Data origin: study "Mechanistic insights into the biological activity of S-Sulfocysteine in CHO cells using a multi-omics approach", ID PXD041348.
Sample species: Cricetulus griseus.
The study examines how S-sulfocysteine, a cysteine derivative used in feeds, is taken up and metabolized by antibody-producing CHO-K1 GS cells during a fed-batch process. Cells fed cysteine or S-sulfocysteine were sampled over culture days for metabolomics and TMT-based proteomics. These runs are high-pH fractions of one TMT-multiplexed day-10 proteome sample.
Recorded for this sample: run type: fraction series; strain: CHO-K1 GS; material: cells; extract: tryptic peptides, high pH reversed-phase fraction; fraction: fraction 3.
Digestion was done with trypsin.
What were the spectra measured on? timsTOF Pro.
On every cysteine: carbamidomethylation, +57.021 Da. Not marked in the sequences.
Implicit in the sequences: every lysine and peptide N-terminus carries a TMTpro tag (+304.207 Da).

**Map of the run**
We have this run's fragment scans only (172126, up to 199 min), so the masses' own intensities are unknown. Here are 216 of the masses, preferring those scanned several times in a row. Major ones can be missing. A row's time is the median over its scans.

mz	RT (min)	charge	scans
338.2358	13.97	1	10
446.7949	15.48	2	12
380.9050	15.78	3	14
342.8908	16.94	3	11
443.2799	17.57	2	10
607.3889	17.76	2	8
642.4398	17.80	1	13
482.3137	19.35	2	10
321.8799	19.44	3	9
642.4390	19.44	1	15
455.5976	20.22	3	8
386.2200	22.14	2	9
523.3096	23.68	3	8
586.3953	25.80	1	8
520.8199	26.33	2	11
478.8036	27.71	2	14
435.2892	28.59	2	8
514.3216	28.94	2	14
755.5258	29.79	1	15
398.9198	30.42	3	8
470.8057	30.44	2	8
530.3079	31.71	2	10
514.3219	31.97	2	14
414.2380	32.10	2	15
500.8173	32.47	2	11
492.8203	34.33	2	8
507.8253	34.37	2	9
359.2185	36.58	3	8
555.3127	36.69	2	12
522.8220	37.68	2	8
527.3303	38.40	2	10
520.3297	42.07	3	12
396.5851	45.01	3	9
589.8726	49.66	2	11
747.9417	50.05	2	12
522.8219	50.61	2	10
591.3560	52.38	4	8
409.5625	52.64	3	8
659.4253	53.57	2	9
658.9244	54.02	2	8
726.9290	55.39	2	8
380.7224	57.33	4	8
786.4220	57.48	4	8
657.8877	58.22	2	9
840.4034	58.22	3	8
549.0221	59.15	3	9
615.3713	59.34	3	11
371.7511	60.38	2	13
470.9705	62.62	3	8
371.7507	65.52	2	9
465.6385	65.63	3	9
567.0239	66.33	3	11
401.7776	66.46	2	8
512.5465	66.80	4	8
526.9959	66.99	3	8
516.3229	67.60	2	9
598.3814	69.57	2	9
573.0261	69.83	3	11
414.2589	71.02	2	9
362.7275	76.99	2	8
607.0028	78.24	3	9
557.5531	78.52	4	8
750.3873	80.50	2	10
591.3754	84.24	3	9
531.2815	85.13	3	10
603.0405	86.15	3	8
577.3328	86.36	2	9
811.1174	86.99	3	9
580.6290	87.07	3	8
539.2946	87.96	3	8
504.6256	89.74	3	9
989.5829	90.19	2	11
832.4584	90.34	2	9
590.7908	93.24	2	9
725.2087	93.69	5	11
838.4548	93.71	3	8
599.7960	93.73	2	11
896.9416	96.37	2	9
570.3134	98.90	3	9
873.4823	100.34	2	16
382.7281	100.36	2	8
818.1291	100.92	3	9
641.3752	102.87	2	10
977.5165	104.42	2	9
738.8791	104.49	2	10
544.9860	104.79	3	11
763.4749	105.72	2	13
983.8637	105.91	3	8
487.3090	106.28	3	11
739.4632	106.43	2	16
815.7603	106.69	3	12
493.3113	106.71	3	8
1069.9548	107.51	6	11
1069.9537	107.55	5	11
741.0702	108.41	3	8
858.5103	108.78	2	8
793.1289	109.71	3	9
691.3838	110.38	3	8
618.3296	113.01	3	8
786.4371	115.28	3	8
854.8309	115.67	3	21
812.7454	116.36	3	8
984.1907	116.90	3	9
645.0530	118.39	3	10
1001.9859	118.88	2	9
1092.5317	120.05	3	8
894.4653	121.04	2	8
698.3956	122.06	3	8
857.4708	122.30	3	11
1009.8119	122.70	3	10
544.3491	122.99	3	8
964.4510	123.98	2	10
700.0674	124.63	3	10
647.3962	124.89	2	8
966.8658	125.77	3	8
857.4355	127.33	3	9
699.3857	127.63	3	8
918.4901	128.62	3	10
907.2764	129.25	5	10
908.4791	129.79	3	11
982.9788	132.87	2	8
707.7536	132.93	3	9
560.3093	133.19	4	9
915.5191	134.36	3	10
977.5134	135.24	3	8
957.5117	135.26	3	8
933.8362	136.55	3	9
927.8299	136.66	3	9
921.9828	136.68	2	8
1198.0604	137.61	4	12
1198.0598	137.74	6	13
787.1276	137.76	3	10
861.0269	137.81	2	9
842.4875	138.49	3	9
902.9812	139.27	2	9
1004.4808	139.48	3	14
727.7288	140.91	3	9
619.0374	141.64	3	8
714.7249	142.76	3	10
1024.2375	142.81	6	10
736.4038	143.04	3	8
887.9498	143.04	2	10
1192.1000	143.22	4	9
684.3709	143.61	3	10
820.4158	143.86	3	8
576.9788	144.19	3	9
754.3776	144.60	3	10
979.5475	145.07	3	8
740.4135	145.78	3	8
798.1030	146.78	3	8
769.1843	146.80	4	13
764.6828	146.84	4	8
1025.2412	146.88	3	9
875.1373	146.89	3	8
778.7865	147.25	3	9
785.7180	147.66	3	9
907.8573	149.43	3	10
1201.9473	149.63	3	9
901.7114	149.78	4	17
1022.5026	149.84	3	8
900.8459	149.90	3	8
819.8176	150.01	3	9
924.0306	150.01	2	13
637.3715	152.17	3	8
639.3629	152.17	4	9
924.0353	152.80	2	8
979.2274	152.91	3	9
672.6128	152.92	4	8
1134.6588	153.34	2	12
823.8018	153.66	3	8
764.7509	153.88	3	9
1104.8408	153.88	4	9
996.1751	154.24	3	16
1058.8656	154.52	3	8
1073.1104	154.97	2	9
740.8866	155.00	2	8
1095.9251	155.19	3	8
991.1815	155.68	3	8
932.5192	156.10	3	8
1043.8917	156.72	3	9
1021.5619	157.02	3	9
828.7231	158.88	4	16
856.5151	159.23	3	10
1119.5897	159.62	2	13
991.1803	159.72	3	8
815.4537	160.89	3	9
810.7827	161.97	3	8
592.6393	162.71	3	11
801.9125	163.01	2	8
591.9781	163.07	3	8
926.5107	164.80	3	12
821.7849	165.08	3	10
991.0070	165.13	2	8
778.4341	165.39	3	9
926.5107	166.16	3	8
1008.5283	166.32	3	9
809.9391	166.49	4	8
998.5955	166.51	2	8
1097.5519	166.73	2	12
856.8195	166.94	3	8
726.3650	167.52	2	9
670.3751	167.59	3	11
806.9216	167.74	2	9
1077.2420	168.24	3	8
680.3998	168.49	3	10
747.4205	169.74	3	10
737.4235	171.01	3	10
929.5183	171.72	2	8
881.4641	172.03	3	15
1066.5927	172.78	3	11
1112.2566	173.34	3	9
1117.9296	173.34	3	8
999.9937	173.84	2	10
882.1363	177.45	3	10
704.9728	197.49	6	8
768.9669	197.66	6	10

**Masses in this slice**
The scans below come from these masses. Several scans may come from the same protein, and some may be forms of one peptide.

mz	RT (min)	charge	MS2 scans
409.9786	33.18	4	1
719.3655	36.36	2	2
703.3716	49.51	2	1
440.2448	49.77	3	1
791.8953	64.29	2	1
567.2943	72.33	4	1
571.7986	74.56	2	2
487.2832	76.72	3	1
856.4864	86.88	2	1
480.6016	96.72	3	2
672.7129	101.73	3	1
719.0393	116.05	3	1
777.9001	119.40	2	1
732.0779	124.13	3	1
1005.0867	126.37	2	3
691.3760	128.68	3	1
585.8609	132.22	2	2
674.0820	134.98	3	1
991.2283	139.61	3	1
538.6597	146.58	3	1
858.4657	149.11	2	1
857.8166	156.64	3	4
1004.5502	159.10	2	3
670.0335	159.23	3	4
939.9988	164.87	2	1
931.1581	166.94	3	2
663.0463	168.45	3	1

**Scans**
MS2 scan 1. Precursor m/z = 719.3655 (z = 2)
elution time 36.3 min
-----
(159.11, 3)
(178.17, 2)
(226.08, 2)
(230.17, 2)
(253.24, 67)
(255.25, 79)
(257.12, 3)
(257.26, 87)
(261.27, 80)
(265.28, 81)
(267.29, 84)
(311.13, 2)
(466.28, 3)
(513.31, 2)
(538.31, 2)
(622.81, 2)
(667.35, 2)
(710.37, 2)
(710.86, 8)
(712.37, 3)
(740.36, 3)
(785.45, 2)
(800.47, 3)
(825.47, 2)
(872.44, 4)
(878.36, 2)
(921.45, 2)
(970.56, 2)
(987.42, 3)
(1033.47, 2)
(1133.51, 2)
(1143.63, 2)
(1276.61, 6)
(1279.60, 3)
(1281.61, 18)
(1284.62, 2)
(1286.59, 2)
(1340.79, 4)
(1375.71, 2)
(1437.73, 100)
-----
Ranked matches: {"TCSSCSK": "90%"}
Ions assigned: 710.37 parent-H2O++, 710.86 parent-NH3++, 712.37 a4+, 740.36 b4+, 872.44 y5+, 987.42 b6+, 1437.73 parent+

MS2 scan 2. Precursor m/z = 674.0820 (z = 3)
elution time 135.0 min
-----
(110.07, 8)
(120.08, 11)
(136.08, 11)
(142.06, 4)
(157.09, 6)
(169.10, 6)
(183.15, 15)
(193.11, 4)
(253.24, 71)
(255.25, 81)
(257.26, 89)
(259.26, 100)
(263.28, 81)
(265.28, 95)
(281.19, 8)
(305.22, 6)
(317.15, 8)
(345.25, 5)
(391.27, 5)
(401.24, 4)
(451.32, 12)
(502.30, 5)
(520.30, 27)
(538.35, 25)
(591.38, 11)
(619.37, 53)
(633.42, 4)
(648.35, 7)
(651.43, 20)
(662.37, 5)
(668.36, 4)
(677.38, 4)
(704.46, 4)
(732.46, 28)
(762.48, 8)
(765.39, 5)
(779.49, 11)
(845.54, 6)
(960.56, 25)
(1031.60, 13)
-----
Ranked matches: {"SQVLLDAPIQLSK": "99%"}
Ions assigned: 305.22 whole tag, 451.32 y1+, 502.30 b2-H2O+, 520.30 b2+, 538.35 y2+, 591.38 a3+, 619.37 b3+, 651.43 y3+, 704.46 a4+, 732.46 b4+, 779.49 y4+, 845.54 b5+, 960.56 b6+, 1031.60 b7+

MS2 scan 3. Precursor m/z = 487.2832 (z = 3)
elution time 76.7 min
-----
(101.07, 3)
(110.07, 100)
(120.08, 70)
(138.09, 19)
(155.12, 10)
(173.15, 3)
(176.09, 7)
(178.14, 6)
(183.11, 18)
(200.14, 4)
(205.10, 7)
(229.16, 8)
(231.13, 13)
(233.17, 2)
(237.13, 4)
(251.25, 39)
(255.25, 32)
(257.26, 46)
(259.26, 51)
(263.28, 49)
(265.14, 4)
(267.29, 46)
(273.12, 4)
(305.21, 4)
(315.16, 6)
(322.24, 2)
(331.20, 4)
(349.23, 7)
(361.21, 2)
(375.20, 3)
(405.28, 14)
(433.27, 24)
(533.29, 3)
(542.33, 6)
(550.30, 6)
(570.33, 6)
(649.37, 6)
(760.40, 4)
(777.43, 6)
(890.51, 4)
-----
Ranked matches: {"QHIQVFIDR": "99%"}
Ions assigned: 110.07 imm. H, 120.08 imm. F, 273.12 y2-NH3+, 305.21 whole tag, 375.20 QVF internal, 405.28 a1+, 433.27 b1+, 542.33 a2+, 550.30 y4+, 570.33 b2+, 649.37 y5+, 760.40 y6-NH3+, 777.43 y6+, 890.51 y7+

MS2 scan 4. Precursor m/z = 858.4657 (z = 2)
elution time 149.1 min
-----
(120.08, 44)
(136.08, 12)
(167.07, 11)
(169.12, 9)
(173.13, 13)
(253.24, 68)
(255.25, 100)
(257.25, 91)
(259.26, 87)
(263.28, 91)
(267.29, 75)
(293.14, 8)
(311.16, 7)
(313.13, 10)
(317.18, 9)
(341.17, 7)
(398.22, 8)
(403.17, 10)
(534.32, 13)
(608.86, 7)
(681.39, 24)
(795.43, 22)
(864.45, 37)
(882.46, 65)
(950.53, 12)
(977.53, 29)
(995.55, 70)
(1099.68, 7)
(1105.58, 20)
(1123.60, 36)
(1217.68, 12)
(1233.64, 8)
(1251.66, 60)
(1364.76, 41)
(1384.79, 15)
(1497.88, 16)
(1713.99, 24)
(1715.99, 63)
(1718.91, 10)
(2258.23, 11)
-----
Ranked matches: {"TQFNSLQQLVAY": "99%"}
Ions assigned: 120.08 imm. F, 136.08 imm. Y, 534.32 b2+, 681.39 b3+, 795.43 b4+, 864.45 b5-H2O+, 882.46 b5+, 995.55 b6+, 1123.60 b7+, 1251.66 b8+, 1364.76 b9+

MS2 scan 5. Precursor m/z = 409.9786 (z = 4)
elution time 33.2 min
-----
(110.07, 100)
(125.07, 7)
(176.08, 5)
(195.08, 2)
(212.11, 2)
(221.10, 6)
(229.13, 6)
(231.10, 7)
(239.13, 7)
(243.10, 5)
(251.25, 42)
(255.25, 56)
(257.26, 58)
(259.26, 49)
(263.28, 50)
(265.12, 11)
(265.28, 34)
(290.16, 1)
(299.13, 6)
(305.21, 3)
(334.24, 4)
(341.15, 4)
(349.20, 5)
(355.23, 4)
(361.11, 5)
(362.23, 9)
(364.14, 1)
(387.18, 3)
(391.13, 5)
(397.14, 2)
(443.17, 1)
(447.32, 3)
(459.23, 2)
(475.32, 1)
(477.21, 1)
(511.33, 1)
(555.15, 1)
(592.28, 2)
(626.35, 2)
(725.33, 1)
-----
Ranked matches: no reliable match

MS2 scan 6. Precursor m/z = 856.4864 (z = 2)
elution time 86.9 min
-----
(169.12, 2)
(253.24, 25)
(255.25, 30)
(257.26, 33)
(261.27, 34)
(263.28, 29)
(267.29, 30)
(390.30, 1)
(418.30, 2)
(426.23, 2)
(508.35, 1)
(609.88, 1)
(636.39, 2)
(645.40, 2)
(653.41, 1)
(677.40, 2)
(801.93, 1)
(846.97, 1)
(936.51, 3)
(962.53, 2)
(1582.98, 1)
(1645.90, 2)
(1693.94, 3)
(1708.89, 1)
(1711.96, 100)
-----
Ranked matches: {"ICVVGENGAGK": "90%"}
Ions assigned: 390.30 a1+, 418.30 b1+, 508.35 y2+, 636.39 y4+, 677.40 b3+, 936.51 y7+, 962.53 b6+, 1711.96 parent+

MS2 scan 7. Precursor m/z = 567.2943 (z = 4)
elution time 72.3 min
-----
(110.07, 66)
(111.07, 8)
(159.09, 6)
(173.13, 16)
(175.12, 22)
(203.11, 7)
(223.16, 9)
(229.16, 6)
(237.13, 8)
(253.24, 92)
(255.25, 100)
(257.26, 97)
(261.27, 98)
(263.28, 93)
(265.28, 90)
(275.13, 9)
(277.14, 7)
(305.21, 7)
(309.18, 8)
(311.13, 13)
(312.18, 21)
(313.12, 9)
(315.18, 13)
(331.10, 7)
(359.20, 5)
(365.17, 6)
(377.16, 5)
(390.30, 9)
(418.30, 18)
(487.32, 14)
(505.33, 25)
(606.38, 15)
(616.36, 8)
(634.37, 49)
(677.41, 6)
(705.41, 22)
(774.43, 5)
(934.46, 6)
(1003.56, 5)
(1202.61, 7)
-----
Ranked matches: no peptide assigned

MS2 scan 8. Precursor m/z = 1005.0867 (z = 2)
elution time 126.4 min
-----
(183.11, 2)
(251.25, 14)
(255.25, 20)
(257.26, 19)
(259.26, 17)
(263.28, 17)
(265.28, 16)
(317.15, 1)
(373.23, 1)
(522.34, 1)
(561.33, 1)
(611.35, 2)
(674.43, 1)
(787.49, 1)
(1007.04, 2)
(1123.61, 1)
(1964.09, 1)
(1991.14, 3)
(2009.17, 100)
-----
Ranked matches: {"AANILVGENLVCK": "90%"}
Ions assigned: 561.33 b3+, 611.35 y2+, 787.49 b5+, 1123.61 y7+, 2009.17 parent+

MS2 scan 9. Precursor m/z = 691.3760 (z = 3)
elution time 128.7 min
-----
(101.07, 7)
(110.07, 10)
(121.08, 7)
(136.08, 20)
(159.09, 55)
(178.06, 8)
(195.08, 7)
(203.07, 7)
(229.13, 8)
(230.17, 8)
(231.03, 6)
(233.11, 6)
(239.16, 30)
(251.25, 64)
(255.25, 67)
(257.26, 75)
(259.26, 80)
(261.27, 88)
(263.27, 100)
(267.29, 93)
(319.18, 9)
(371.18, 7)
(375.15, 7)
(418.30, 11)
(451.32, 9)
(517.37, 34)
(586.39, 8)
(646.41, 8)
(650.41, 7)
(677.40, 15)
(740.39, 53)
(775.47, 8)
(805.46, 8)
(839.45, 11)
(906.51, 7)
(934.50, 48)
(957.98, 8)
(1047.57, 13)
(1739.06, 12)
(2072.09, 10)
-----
Ranked matches: {"LVCQELWVCEK": "99%"}
Ions assigned: 159.09 imm. W, 418.30 b1+, 451.32 y1+, 517.37 b2+, 677.40 b3+, 740.39 y3+, 805.46 b4+, 839.45 y4+, 934.50 b5+, 1047.57 b6+

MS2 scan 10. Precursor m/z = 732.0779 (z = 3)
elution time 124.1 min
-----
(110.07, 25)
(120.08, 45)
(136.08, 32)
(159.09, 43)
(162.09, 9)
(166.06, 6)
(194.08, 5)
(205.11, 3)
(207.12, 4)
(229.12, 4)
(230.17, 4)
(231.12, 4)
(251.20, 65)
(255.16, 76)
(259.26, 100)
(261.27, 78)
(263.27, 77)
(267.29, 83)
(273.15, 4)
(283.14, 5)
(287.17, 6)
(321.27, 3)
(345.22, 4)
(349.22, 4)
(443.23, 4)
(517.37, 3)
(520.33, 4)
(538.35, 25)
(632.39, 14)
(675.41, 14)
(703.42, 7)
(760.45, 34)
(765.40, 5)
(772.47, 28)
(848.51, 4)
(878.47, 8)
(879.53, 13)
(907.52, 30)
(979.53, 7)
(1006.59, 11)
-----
Ranked matches: {"LVDAGFVWTEPHSK": "99%"}
Ions assigned: 110.07 imm. H, 120.08 imm. F, 159.09 imm. W, 517.37 b2+, 538.35 y2+, 632.39 b3+, 675.41 y3+, 703.42 b4+, 760.45 b5+, 772.47 y4+, 879.53 a6+, 907.52 b6+, 1006.59 b7+

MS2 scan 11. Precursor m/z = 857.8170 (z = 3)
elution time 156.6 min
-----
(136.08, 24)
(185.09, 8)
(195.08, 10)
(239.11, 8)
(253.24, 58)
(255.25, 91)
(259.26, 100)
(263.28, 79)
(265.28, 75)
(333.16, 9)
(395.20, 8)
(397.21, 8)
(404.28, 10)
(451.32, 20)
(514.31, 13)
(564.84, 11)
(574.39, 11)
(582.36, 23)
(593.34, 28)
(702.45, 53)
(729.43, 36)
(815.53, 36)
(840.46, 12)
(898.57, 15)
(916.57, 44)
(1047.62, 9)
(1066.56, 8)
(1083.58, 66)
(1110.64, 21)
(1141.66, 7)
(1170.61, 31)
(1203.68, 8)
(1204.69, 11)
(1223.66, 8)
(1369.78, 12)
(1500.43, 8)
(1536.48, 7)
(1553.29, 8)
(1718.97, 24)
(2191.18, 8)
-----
Ranked matches: {"VLGQLTETGVVSPEQFMK": "99%"}
Ions assigned: 404.28 b1+, 451.32 y1+, 574.39 b3+, 582.36 y2+, 702.45 b4+, 729.43 y3+, 815.53 b5+, 840.46 y4-NH3+, 898.57 b6-H2O+, 916.57 b6+, 1066.56 y6-NH3+, 1083.58 y6+, 1170.61 y7+, 1203.68 b9+, 1204.69 b9+ M+1

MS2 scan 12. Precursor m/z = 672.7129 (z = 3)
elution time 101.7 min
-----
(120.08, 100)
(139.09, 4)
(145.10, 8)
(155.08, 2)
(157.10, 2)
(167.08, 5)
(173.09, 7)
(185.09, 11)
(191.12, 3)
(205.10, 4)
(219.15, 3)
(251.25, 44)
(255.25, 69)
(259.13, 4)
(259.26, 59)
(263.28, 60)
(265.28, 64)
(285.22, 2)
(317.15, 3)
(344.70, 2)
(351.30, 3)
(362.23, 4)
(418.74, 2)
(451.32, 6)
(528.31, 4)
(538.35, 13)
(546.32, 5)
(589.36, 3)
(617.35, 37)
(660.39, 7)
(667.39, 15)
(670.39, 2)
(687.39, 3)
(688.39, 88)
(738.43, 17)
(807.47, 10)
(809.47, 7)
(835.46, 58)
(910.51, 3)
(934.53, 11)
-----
Ranked matches: {"GPSAAFVATTAAESK": "99%"}
Ions assigned: 120.08 imm. F, 145.10 AT-CO internal, 155.08 AT-H2O internal, 167.08 PS-H2O internal, 173.09 AT internal, 185.09 PS internal, 362.23 b1+, 451.32 y1+, 528.31 b3-H2O+, 538.35 y2+, 546.32 b3+, 589.36 a4+, 617.35 b4+, 660.39 a5+, 667.39 y3+, 670.39 b5-H2O+, 688.39 b5+, 738.43 y4+, 807.47 a6+, 809.47 y5+, 835.46 b6+, 910.51 y6+, 934.53 b7+

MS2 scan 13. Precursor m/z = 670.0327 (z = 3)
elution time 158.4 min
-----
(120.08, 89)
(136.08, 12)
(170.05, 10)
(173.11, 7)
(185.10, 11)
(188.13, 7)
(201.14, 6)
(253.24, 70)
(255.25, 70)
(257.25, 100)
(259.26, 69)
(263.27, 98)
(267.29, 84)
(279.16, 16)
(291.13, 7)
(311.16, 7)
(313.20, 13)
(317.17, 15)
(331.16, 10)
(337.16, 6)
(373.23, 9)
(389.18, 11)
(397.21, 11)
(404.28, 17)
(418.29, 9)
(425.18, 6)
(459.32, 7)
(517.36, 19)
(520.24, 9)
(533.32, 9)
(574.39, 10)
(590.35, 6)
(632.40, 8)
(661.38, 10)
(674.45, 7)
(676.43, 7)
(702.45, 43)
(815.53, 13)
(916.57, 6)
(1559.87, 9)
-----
Against scan 11, the neutral mass is about 563.35 Da lighter. Shared peaks include scan 11's b1+, b3+, b4+, b5+ and b6+. Shifted by that mass: that scan's y6+ to 520.24 (y4+ here).
Ranked matches: {"VLGQLTETGVVSPEQF": "90%"}
Ions assigned: 120.08 imm. F, 404.28 b1+, 517.36 b2+, 520.24 y4+, 574.39 b3+, 674.45 a4+, 702.45 b4+, 815.53 b5+, 916.57 b6+

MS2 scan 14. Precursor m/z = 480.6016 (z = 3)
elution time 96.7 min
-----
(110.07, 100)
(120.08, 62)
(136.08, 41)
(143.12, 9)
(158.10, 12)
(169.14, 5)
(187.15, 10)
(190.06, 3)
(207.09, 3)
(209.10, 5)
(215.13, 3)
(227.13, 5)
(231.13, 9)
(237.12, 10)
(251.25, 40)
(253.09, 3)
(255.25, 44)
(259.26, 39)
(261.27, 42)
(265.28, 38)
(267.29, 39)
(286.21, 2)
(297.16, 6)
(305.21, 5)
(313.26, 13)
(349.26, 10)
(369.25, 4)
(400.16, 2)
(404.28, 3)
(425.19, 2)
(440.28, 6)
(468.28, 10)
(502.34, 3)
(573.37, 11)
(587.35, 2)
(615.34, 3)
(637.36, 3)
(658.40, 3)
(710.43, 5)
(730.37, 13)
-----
Ranked matches: {"YFDHALTLR": "98%"}
Ions assigned: 110.07 imm. H, 120.08 imm. F, 136.08 imm. Y, 209.10 HA internal, 253.09 DH internal, 305.21 whole tag, 400.16 FDH internal, 440.28 a1+, 468.28 b1+, 502.34 y4+, 573.37 y5+, 587.35 a2+, 615.34 b2+, 710.43 y6+, 730.37 b3+

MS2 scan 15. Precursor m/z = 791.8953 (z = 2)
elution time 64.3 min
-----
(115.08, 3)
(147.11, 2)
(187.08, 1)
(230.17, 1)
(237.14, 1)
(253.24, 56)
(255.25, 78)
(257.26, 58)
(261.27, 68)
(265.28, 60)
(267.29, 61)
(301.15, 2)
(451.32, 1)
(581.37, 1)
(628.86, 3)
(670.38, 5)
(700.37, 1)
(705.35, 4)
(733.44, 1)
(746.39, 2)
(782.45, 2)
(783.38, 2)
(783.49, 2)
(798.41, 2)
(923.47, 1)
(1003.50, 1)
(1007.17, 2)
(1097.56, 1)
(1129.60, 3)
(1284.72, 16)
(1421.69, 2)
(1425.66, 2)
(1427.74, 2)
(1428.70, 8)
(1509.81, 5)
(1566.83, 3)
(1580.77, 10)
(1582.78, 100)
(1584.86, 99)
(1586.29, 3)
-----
Ranked matches: no peptide assigned

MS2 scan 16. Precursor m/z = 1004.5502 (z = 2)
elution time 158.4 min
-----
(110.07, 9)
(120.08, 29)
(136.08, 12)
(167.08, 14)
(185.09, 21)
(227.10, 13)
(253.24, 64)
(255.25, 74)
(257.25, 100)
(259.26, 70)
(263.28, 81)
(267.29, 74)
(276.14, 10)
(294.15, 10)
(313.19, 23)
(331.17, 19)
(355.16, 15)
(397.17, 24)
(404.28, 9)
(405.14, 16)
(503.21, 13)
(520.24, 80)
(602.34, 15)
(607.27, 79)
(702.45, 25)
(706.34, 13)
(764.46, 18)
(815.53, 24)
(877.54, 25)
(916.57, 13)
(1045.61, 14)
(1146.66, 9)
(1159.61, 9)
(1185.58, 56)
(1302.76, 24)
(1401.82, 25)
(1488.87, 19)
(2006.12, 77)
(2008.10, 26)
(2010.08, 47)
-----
Same neutral mass as scan 13, at another charge and at about the same time. Recurring here: scan 13's b1+, b4+, b5+, b6+ and y4+.
Ranked matches: {"VLGQLTETGVVSPEQF": "99%"}
Ions assigned: 120.08 imm. F, 276.14 y2-H2O+, 294.15 y2+, 355.16 PEQ internal, 404.28 b1+, 503.21 y4-NH3+, 520.24 y4+, 607.27 y5+, 702.45 b4+, 706.34 y6+, 815.53 b5+, 916.57 b6+, 1045.61 b7+, 1146.66 b8+, 1302.76 b10+, 1401.82 b11+, 1488.87 b12+

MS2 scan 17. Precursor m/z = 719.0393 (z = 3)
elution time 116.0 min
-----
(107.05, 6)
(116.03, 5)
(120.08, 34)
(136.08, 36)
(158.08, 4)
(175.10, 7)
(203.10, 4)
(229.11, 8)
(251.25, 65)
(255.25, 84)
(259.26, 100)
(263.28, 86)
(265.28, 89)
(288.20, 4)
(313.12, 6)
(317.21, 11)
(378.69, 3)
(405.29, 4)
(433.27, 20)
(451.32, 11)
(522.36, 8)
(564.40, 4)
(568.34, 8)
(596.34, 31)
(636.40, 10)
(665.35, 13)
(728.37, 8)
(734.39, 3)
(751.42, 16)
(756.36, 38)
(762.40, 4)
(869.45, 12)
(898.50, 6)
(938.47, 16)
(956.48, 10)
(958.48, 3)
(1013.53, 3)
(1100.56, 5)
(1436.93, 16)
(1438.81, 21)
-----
Ranked matches: {"GAYCLSVSDFDNAK": "99%"}
Ions assigned: 120.08 imm. F, 136.08 imm. Y, 433.27 b2+, 451.32 y1+, 522.36 y2+, 568.34 a3+, 596.34 b3+, 636.40 y3+, 728.37 a4+, 734.39 y4-NH3+, 751.42 y4+, 756.36 b4+, 869.45 b5+, 898.50 y5+, 938.47 b6-H2O+, 956.48 b6+, 1013.53 y6+, 1100.56 y7+

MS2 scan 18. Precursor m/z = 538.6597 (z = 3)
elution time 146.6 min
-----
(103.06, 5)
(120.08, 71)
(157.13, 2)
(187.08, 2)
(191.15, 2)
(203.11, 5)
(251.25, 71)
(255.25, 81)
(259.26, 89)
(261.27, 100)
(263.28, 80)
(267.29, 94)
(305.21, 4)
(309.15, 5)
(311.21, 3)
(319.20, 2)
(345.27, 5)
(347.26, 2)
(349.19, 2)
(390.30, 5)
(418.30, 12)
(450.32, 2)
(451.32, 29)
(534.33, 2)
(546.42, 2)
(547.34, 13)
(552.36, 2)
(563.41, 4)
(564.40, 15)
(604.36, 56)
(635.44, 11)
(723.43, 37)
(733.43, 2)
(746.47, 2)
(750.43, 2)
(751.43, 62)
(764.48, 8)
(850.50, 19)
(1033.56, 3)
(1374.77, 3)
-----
Ranked matches: {"IEGFVEALK": "99%"}
Ions assigned: 120.08 imm. F, 305.21 whole tag, 390.30 a1+, 418.30 b1+, 451.32 y1+, 534.33 y7++, 547.34 b2+, 564.40 y2+, 604.36 b3+, 635.44 y3+, 723.43 a4+, 733.43 b4-H2O+, 746.47 y4-H2O+, 751.43 b4+, 764.48 y4+, 850.50 b5+

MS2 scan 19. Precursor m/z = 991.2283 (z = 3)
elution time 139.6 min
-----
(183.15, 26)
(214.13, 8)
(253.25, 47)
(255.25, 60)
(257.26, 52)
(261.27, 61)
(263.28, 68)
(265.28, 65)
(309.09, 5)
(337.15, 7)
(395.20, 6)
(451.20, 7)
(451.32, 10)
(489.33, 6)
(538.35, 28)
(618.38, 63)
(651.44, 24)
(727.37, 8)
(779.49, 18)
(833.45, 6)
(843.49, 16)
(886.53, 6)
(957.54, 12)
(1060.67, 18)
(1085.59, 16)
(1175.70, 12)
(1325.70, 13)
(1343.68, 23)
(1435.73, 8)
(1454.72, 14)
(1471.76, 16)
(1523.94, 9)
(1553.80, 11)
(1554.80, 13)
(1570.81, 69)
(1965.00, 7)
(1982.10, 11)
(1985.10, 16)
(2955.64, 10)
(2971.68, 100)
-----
Against scan 2, the neutral mass is about 951.44 Da heavier. Shared peaks include that scan's y1+, y2+, y3+ and y4+. Moved by the same mass: scan 2's b2+ to 1471.76 (b11+ here), b3+ to 1570.81 (b12+ here).
Ranked matches: {"LAEPQNQGNSQVLLDAPIQLSK": "99%"}
Ions assigned: 451.32 y1+, 489.33 b2+, 538.35 y2+, 618.38 b3+, 651.44 y3+, 779.49 y4+, 843.49 b5+, 957.54 b6+, 1060.67 y7+, 1085.59 b7+, 1175.70 y8+, 1343.68 b10+, 1454.72 b11-NH3+, 1471.76 b11+, 1553.80 b12-NH3+, 1554.80 b12-NH3+ M+1, 1570.81 b12+, 2971.68 parent+

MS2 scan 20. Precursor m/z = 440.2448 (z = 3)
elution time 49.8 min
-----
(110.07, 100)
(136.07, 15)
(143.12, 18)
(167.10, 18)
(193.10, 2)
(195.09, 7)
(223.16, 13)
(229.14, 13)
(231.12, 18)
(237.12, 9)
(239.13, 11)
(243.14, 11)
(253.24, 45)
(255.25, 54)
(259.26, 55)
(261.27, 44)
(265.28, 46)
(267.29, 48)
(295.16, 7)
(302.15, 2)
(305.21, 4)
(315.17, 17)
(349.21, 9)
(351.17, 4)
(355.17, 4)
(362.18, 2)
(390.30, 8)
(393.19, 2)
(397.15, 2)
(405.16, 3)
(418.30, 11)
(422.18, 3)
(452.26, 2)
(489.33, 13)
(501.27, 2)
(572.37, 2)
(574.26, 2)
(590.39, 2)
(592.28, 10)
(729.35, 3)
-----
Ranked matches: {"IATHGLCSR": "99%"}
Ions assigned: 110.07 imm. H, 305.21 whole tag, 390.30 a1+, 405.16 y3-NH3+, 418.30 b1+, 422.18 y3+, 489.33 b2+, 572.37 b3-H2O+, 590.39 b3+, 592.28 y5+, 729.35 y6+

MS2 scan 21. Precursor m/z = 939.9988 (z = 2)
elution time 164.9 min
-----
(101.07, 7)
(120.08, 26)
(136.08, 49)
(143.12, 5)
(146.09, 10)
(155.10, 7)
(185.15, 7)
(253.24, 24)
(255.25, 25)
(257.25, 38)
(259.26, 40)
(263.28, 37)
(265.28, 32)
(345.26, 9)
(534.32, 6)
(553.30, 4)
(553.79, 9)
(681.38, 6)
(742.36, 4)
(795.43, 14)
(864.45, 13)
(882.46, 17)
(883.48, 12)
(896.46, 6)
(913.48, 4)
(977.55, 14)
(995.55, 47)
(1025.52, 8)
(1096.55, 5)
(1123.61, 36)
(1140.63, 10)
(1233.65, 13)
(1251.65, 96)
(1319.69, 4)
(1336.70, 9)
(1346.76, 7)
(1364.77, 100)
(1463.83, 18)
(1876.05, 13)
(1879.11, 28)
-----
Compared with scan 4, the neutral mass is about 163.07 Da heavier. Recurring here: scan 4's b2+, b3+, b4+, b5+, b6+, b7+, b8+ and b9+.
Ranked matches: {"TQFNSLQQLVAYY": "99%"}
Ions assigned: 101.07 imm. Q, 120.08 imm. F, 136.08 imm. Y, 534.32 b2+, 681.38 b3+, 795.43 b4+, 864.45 b5-H2O+, 882.46 b5+, 977.55 b6-H2O+, 995.55 b6+, 1123.61 b7+, 1233.65 b8-H2O+, 1251.65 b8+, 1346.76 b9-H2O+, 1364.77 b9+, 1463.83 b10+

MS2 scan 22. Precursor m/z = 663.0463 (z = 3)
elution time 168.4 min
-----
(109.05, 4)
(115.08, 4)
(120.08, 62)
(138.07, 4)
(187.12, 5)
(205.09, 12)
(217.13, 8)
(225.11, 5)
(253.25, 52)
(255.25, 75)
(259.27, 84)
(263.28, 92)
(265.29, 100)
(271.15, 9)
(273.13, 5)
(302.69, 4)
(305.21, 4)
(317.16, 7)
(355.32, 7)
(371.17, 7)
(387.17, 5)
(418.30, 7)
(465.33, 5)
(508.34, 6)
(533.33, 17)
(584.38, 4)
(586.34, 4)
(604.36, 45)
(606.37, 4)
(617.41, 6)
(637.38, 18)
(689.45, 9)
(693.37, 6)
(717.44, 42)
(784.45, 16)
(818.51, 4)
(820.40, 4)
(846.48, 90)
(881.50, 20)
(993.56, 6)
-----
Ranked matches: {"IDALEFLPFEGK": "99%"}
Ions assigned: 120.08 imm. F, 305.21 whole tag, 418.30 b1+, 508.34 y2+, 533.33 b2+, 604.36 b3+, 637.38 y3+, 689.45 a4+, 717.44 b4+, 784.45 y4+, 846.48 b5+, 881.50 y5+, 993.56 b6+

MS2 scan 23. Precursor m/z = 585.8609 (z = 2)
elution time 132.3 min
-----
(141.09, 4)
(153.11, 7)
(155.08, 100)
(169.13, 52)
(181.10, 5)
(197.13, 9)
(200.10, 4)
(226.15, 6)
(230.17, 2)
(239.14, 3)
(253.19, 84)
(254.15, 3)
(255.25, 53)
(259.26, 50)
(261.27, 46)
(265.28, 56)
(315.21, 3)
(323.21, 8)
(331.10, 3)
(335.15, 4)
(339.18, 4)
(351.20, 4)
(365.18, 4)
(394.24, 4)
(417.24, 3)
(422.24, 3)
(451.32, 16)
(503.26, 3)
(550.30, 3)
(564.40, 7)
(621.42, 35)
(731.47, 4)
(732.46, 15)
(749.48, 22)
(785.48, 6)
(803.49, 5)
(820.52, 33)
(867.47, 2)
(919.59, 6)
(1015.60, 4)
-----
Ranked matches: not identified

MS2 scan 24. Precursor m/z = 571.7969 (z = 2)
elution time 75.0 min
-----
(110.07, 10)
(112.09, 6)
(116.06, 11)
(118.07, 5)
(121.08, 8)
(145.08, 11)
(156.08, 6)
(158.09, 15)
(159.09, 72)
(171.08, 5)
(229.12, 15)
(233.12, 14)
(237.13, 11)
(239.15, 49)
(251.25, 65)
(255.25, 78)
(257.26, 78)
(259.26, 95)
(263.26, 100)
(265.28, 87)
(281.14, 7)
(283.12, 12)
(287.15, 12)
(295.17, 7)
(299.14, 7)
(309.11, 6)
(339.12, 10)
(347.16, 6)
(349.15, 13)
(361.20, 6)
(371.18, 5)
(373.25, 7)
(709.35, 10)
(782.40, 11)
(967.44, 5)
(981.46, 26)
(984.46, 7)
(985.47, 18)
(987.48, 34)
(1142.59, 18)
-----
Ranked matches: {"EFSGGWR": "90%"}
Ions assigned: 158.09 y1-NH3+, 159.09 imm. W, 361.20 y2+, 709.35 y6+, 782.40 b5+, 1142.59 parent+

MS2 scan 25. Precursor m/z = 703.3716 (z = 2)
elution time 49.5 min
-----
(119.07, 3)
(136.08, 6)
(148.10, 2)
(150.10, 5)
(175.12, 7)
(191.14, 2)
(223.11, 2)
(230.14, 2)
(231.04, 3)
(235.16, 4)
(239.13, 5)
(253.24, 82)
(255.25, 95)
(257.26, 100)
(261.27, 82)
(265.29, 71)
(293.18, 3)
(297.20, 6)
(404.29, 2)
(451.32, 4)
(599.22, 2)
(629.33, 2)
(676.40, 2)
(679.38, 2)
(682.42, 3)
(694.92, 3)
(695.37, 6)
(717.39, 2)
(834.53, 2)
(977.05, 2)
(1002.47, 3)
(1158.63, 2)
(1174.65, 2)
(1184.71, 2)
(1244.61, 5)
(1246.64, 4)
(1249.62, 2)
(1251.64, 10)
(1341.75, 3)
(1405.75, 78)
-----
Ranked matches: {"VSCSGCK": "90%"}
Ions assigned: 404.29 b1+, 451.32 y1+, 1002.47 y6+, 1405.75 parent+

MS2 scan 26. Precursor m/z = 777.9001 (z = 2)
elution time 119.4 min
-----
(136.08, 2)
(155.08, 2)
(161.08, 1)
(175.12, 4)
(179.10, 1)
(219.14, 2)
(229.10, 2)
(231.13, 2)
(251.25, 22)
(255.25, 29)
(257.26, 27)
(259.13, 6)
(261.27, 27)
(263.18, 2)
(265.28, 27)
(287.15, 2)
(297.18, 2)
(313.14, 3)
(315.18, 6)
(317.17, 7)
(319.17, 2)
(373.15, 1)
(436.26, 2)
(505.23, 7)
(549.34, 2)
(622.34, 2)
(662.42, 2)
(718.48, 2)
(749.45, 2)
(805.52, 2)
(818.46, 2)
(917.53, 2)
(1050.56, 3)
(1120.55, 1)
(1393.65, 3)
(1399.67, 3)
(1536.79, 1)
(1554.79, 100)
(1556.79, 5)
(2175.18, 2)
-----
Ranked matches: {"MLLSWDGGESR": "90%"}
Ions assigned: 175.12 y1+, 436.26 b1+, 505.23 y5+, 549.34 b2+, 662.42 b3+, 749.45 b4+, 917.53 b5-H2O+, 1050.56 b6+, 1554.79 parent+

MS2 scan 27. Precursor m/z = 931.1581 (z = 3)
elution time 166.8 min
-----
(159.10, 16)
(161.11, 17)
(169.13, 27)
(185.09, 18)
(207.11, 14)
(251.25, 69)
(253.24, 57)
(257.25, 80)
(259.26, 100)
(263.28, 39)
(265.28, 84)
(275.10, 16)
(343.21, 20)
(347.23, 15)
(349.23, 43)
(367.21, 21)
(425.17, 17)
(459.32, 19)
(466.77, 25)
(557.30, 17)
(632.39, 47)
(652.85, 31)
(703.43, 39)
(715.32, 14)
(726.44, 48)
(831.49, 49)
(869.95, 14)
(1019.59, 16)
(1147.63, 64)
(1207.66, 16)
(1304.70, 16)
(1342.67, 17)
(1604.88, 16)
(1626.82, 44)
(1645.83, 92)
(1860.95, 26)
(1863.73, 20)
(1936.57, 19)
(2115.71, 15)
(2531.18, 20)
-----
Ranked matches: {"DLVAQTSQPDQPNYGFPLDLLR": "90%"}
Ions assigned: 632.39 b3+, 652.85 y11++, 703.43 b4+, 726.44 y6+, 831.49 b5+, 1147.63 b8+, 1207.66 y10+, 1304.70 y11+, 1342.67 b10-NH3+, 1626.82 y14-H2O+

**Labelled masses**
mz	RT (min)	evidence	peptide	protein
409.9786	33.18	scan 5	no label	-
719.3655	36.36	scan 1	TCSSCSK	Zmym4
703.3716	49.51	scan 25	VSCSGCK	Zmym4
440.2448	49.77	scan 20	IATHGLCSR	Protein FAM91A1 isoform X7 (A0A9J7GJ86)
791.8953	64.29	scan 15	no label	-
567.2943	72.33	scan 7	no label	-
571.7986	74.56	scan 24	EFSGGWR	Abcf3
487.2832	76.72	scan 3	QHIQVFIDR	Abcf3
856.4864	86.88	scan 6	ICVVGENGAGK	Abcf3
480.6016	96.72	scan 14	YFDHALTLR	Protein FAM91A1 isoform X7 (A0A9J7GJ86)
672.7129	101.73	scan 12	GPSAAFVATTAAESK	Src
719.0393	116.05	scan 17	GAYCLSVSDFDNAK	Src
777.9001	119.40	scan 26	MLLSWDGGESR	Protein FAM91A1 isoform X7 (A0A9J7GJ86)
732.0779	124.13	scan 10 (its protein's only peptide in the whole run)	LVDAGFVWTEPHSK	Histone H3.3 (G3HHB8) (rests on one peptide)
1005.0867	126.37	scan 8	AANILVGENLVCK	Src
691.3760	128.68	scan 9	LVCQELWVCEK	Abcf3
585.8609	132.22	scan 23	no label	-
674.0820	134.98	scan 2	SQVLLDAPIQLSK	Abcf3
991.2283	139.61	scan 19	LAEPQNQGNSQVLLDAPIQLSK	Abcf3
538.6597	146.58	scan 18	IEGFVEALK	Eif2b2
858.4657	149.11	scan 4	TQFNSLQQLVAY	Src
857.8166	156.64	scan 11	VLGQLTETGVVSPEQFMK	Gnpnat1
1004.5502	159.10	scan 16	VLGQLTETGVVSPEQF	Gnpnat1
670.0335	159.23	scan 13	VLGQLTETGVVSPEQF	Gnpnat1
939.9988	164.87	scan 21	TQFNSLQQLVAYY	Src
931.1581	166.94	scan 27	DLVAQTSQPDQPNYGFPLDLLR	Protein FAM91A1 isoform X7 (A0A9J7GJ86)
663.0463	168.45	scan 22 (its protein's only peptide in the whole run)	IDALEFLPFEGK	tRNA (guanine(10)-N(2))-methyltransferase TRMT11 (G3I7Y9) (rests on one peptide)

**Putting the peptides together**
- Scans 1 and 25: 2 peptides of Zinc finger MYM-type protein 4 isoform X2 (Zmym4, A0A9J7FA82). These scans cover residues 339-345 and 388-394 of its 1549 residues.
- Scans 2, 3, 6, 9, 19 and 24: 6 peptides of ATP-binding cassette sub-family F member 3 (Abcf3, A0A8C2LA92). These scans cover residues 74-95, 327-333, 435-443, 521-531 and 672-682 of its 709 residues.
- Scans 4, 8, 12, 17 and 21: 5 peptides of Tyrosine-protein kinase (Src, A0A9J7GY37). These scans cover residues 48-62, 203-216, 239-251 and 410-422 of its 554 residues.
- Scans 11, 13 and 16: 2 peptides of Glucosamine 6-phosphate N-acetyltransferase (Gnpnat1, G3I6H6). These scans cover residues 56-73 of its 184 residues.
- Scans 14, 20, 26 and 27: 4 peptides of Protein FAM91A1 isoform X7 (LOC103158860, A0A9J7GJ86). These scans cover residues 329-339, 438-446, 457-478 and 744-752 of its 838 residues.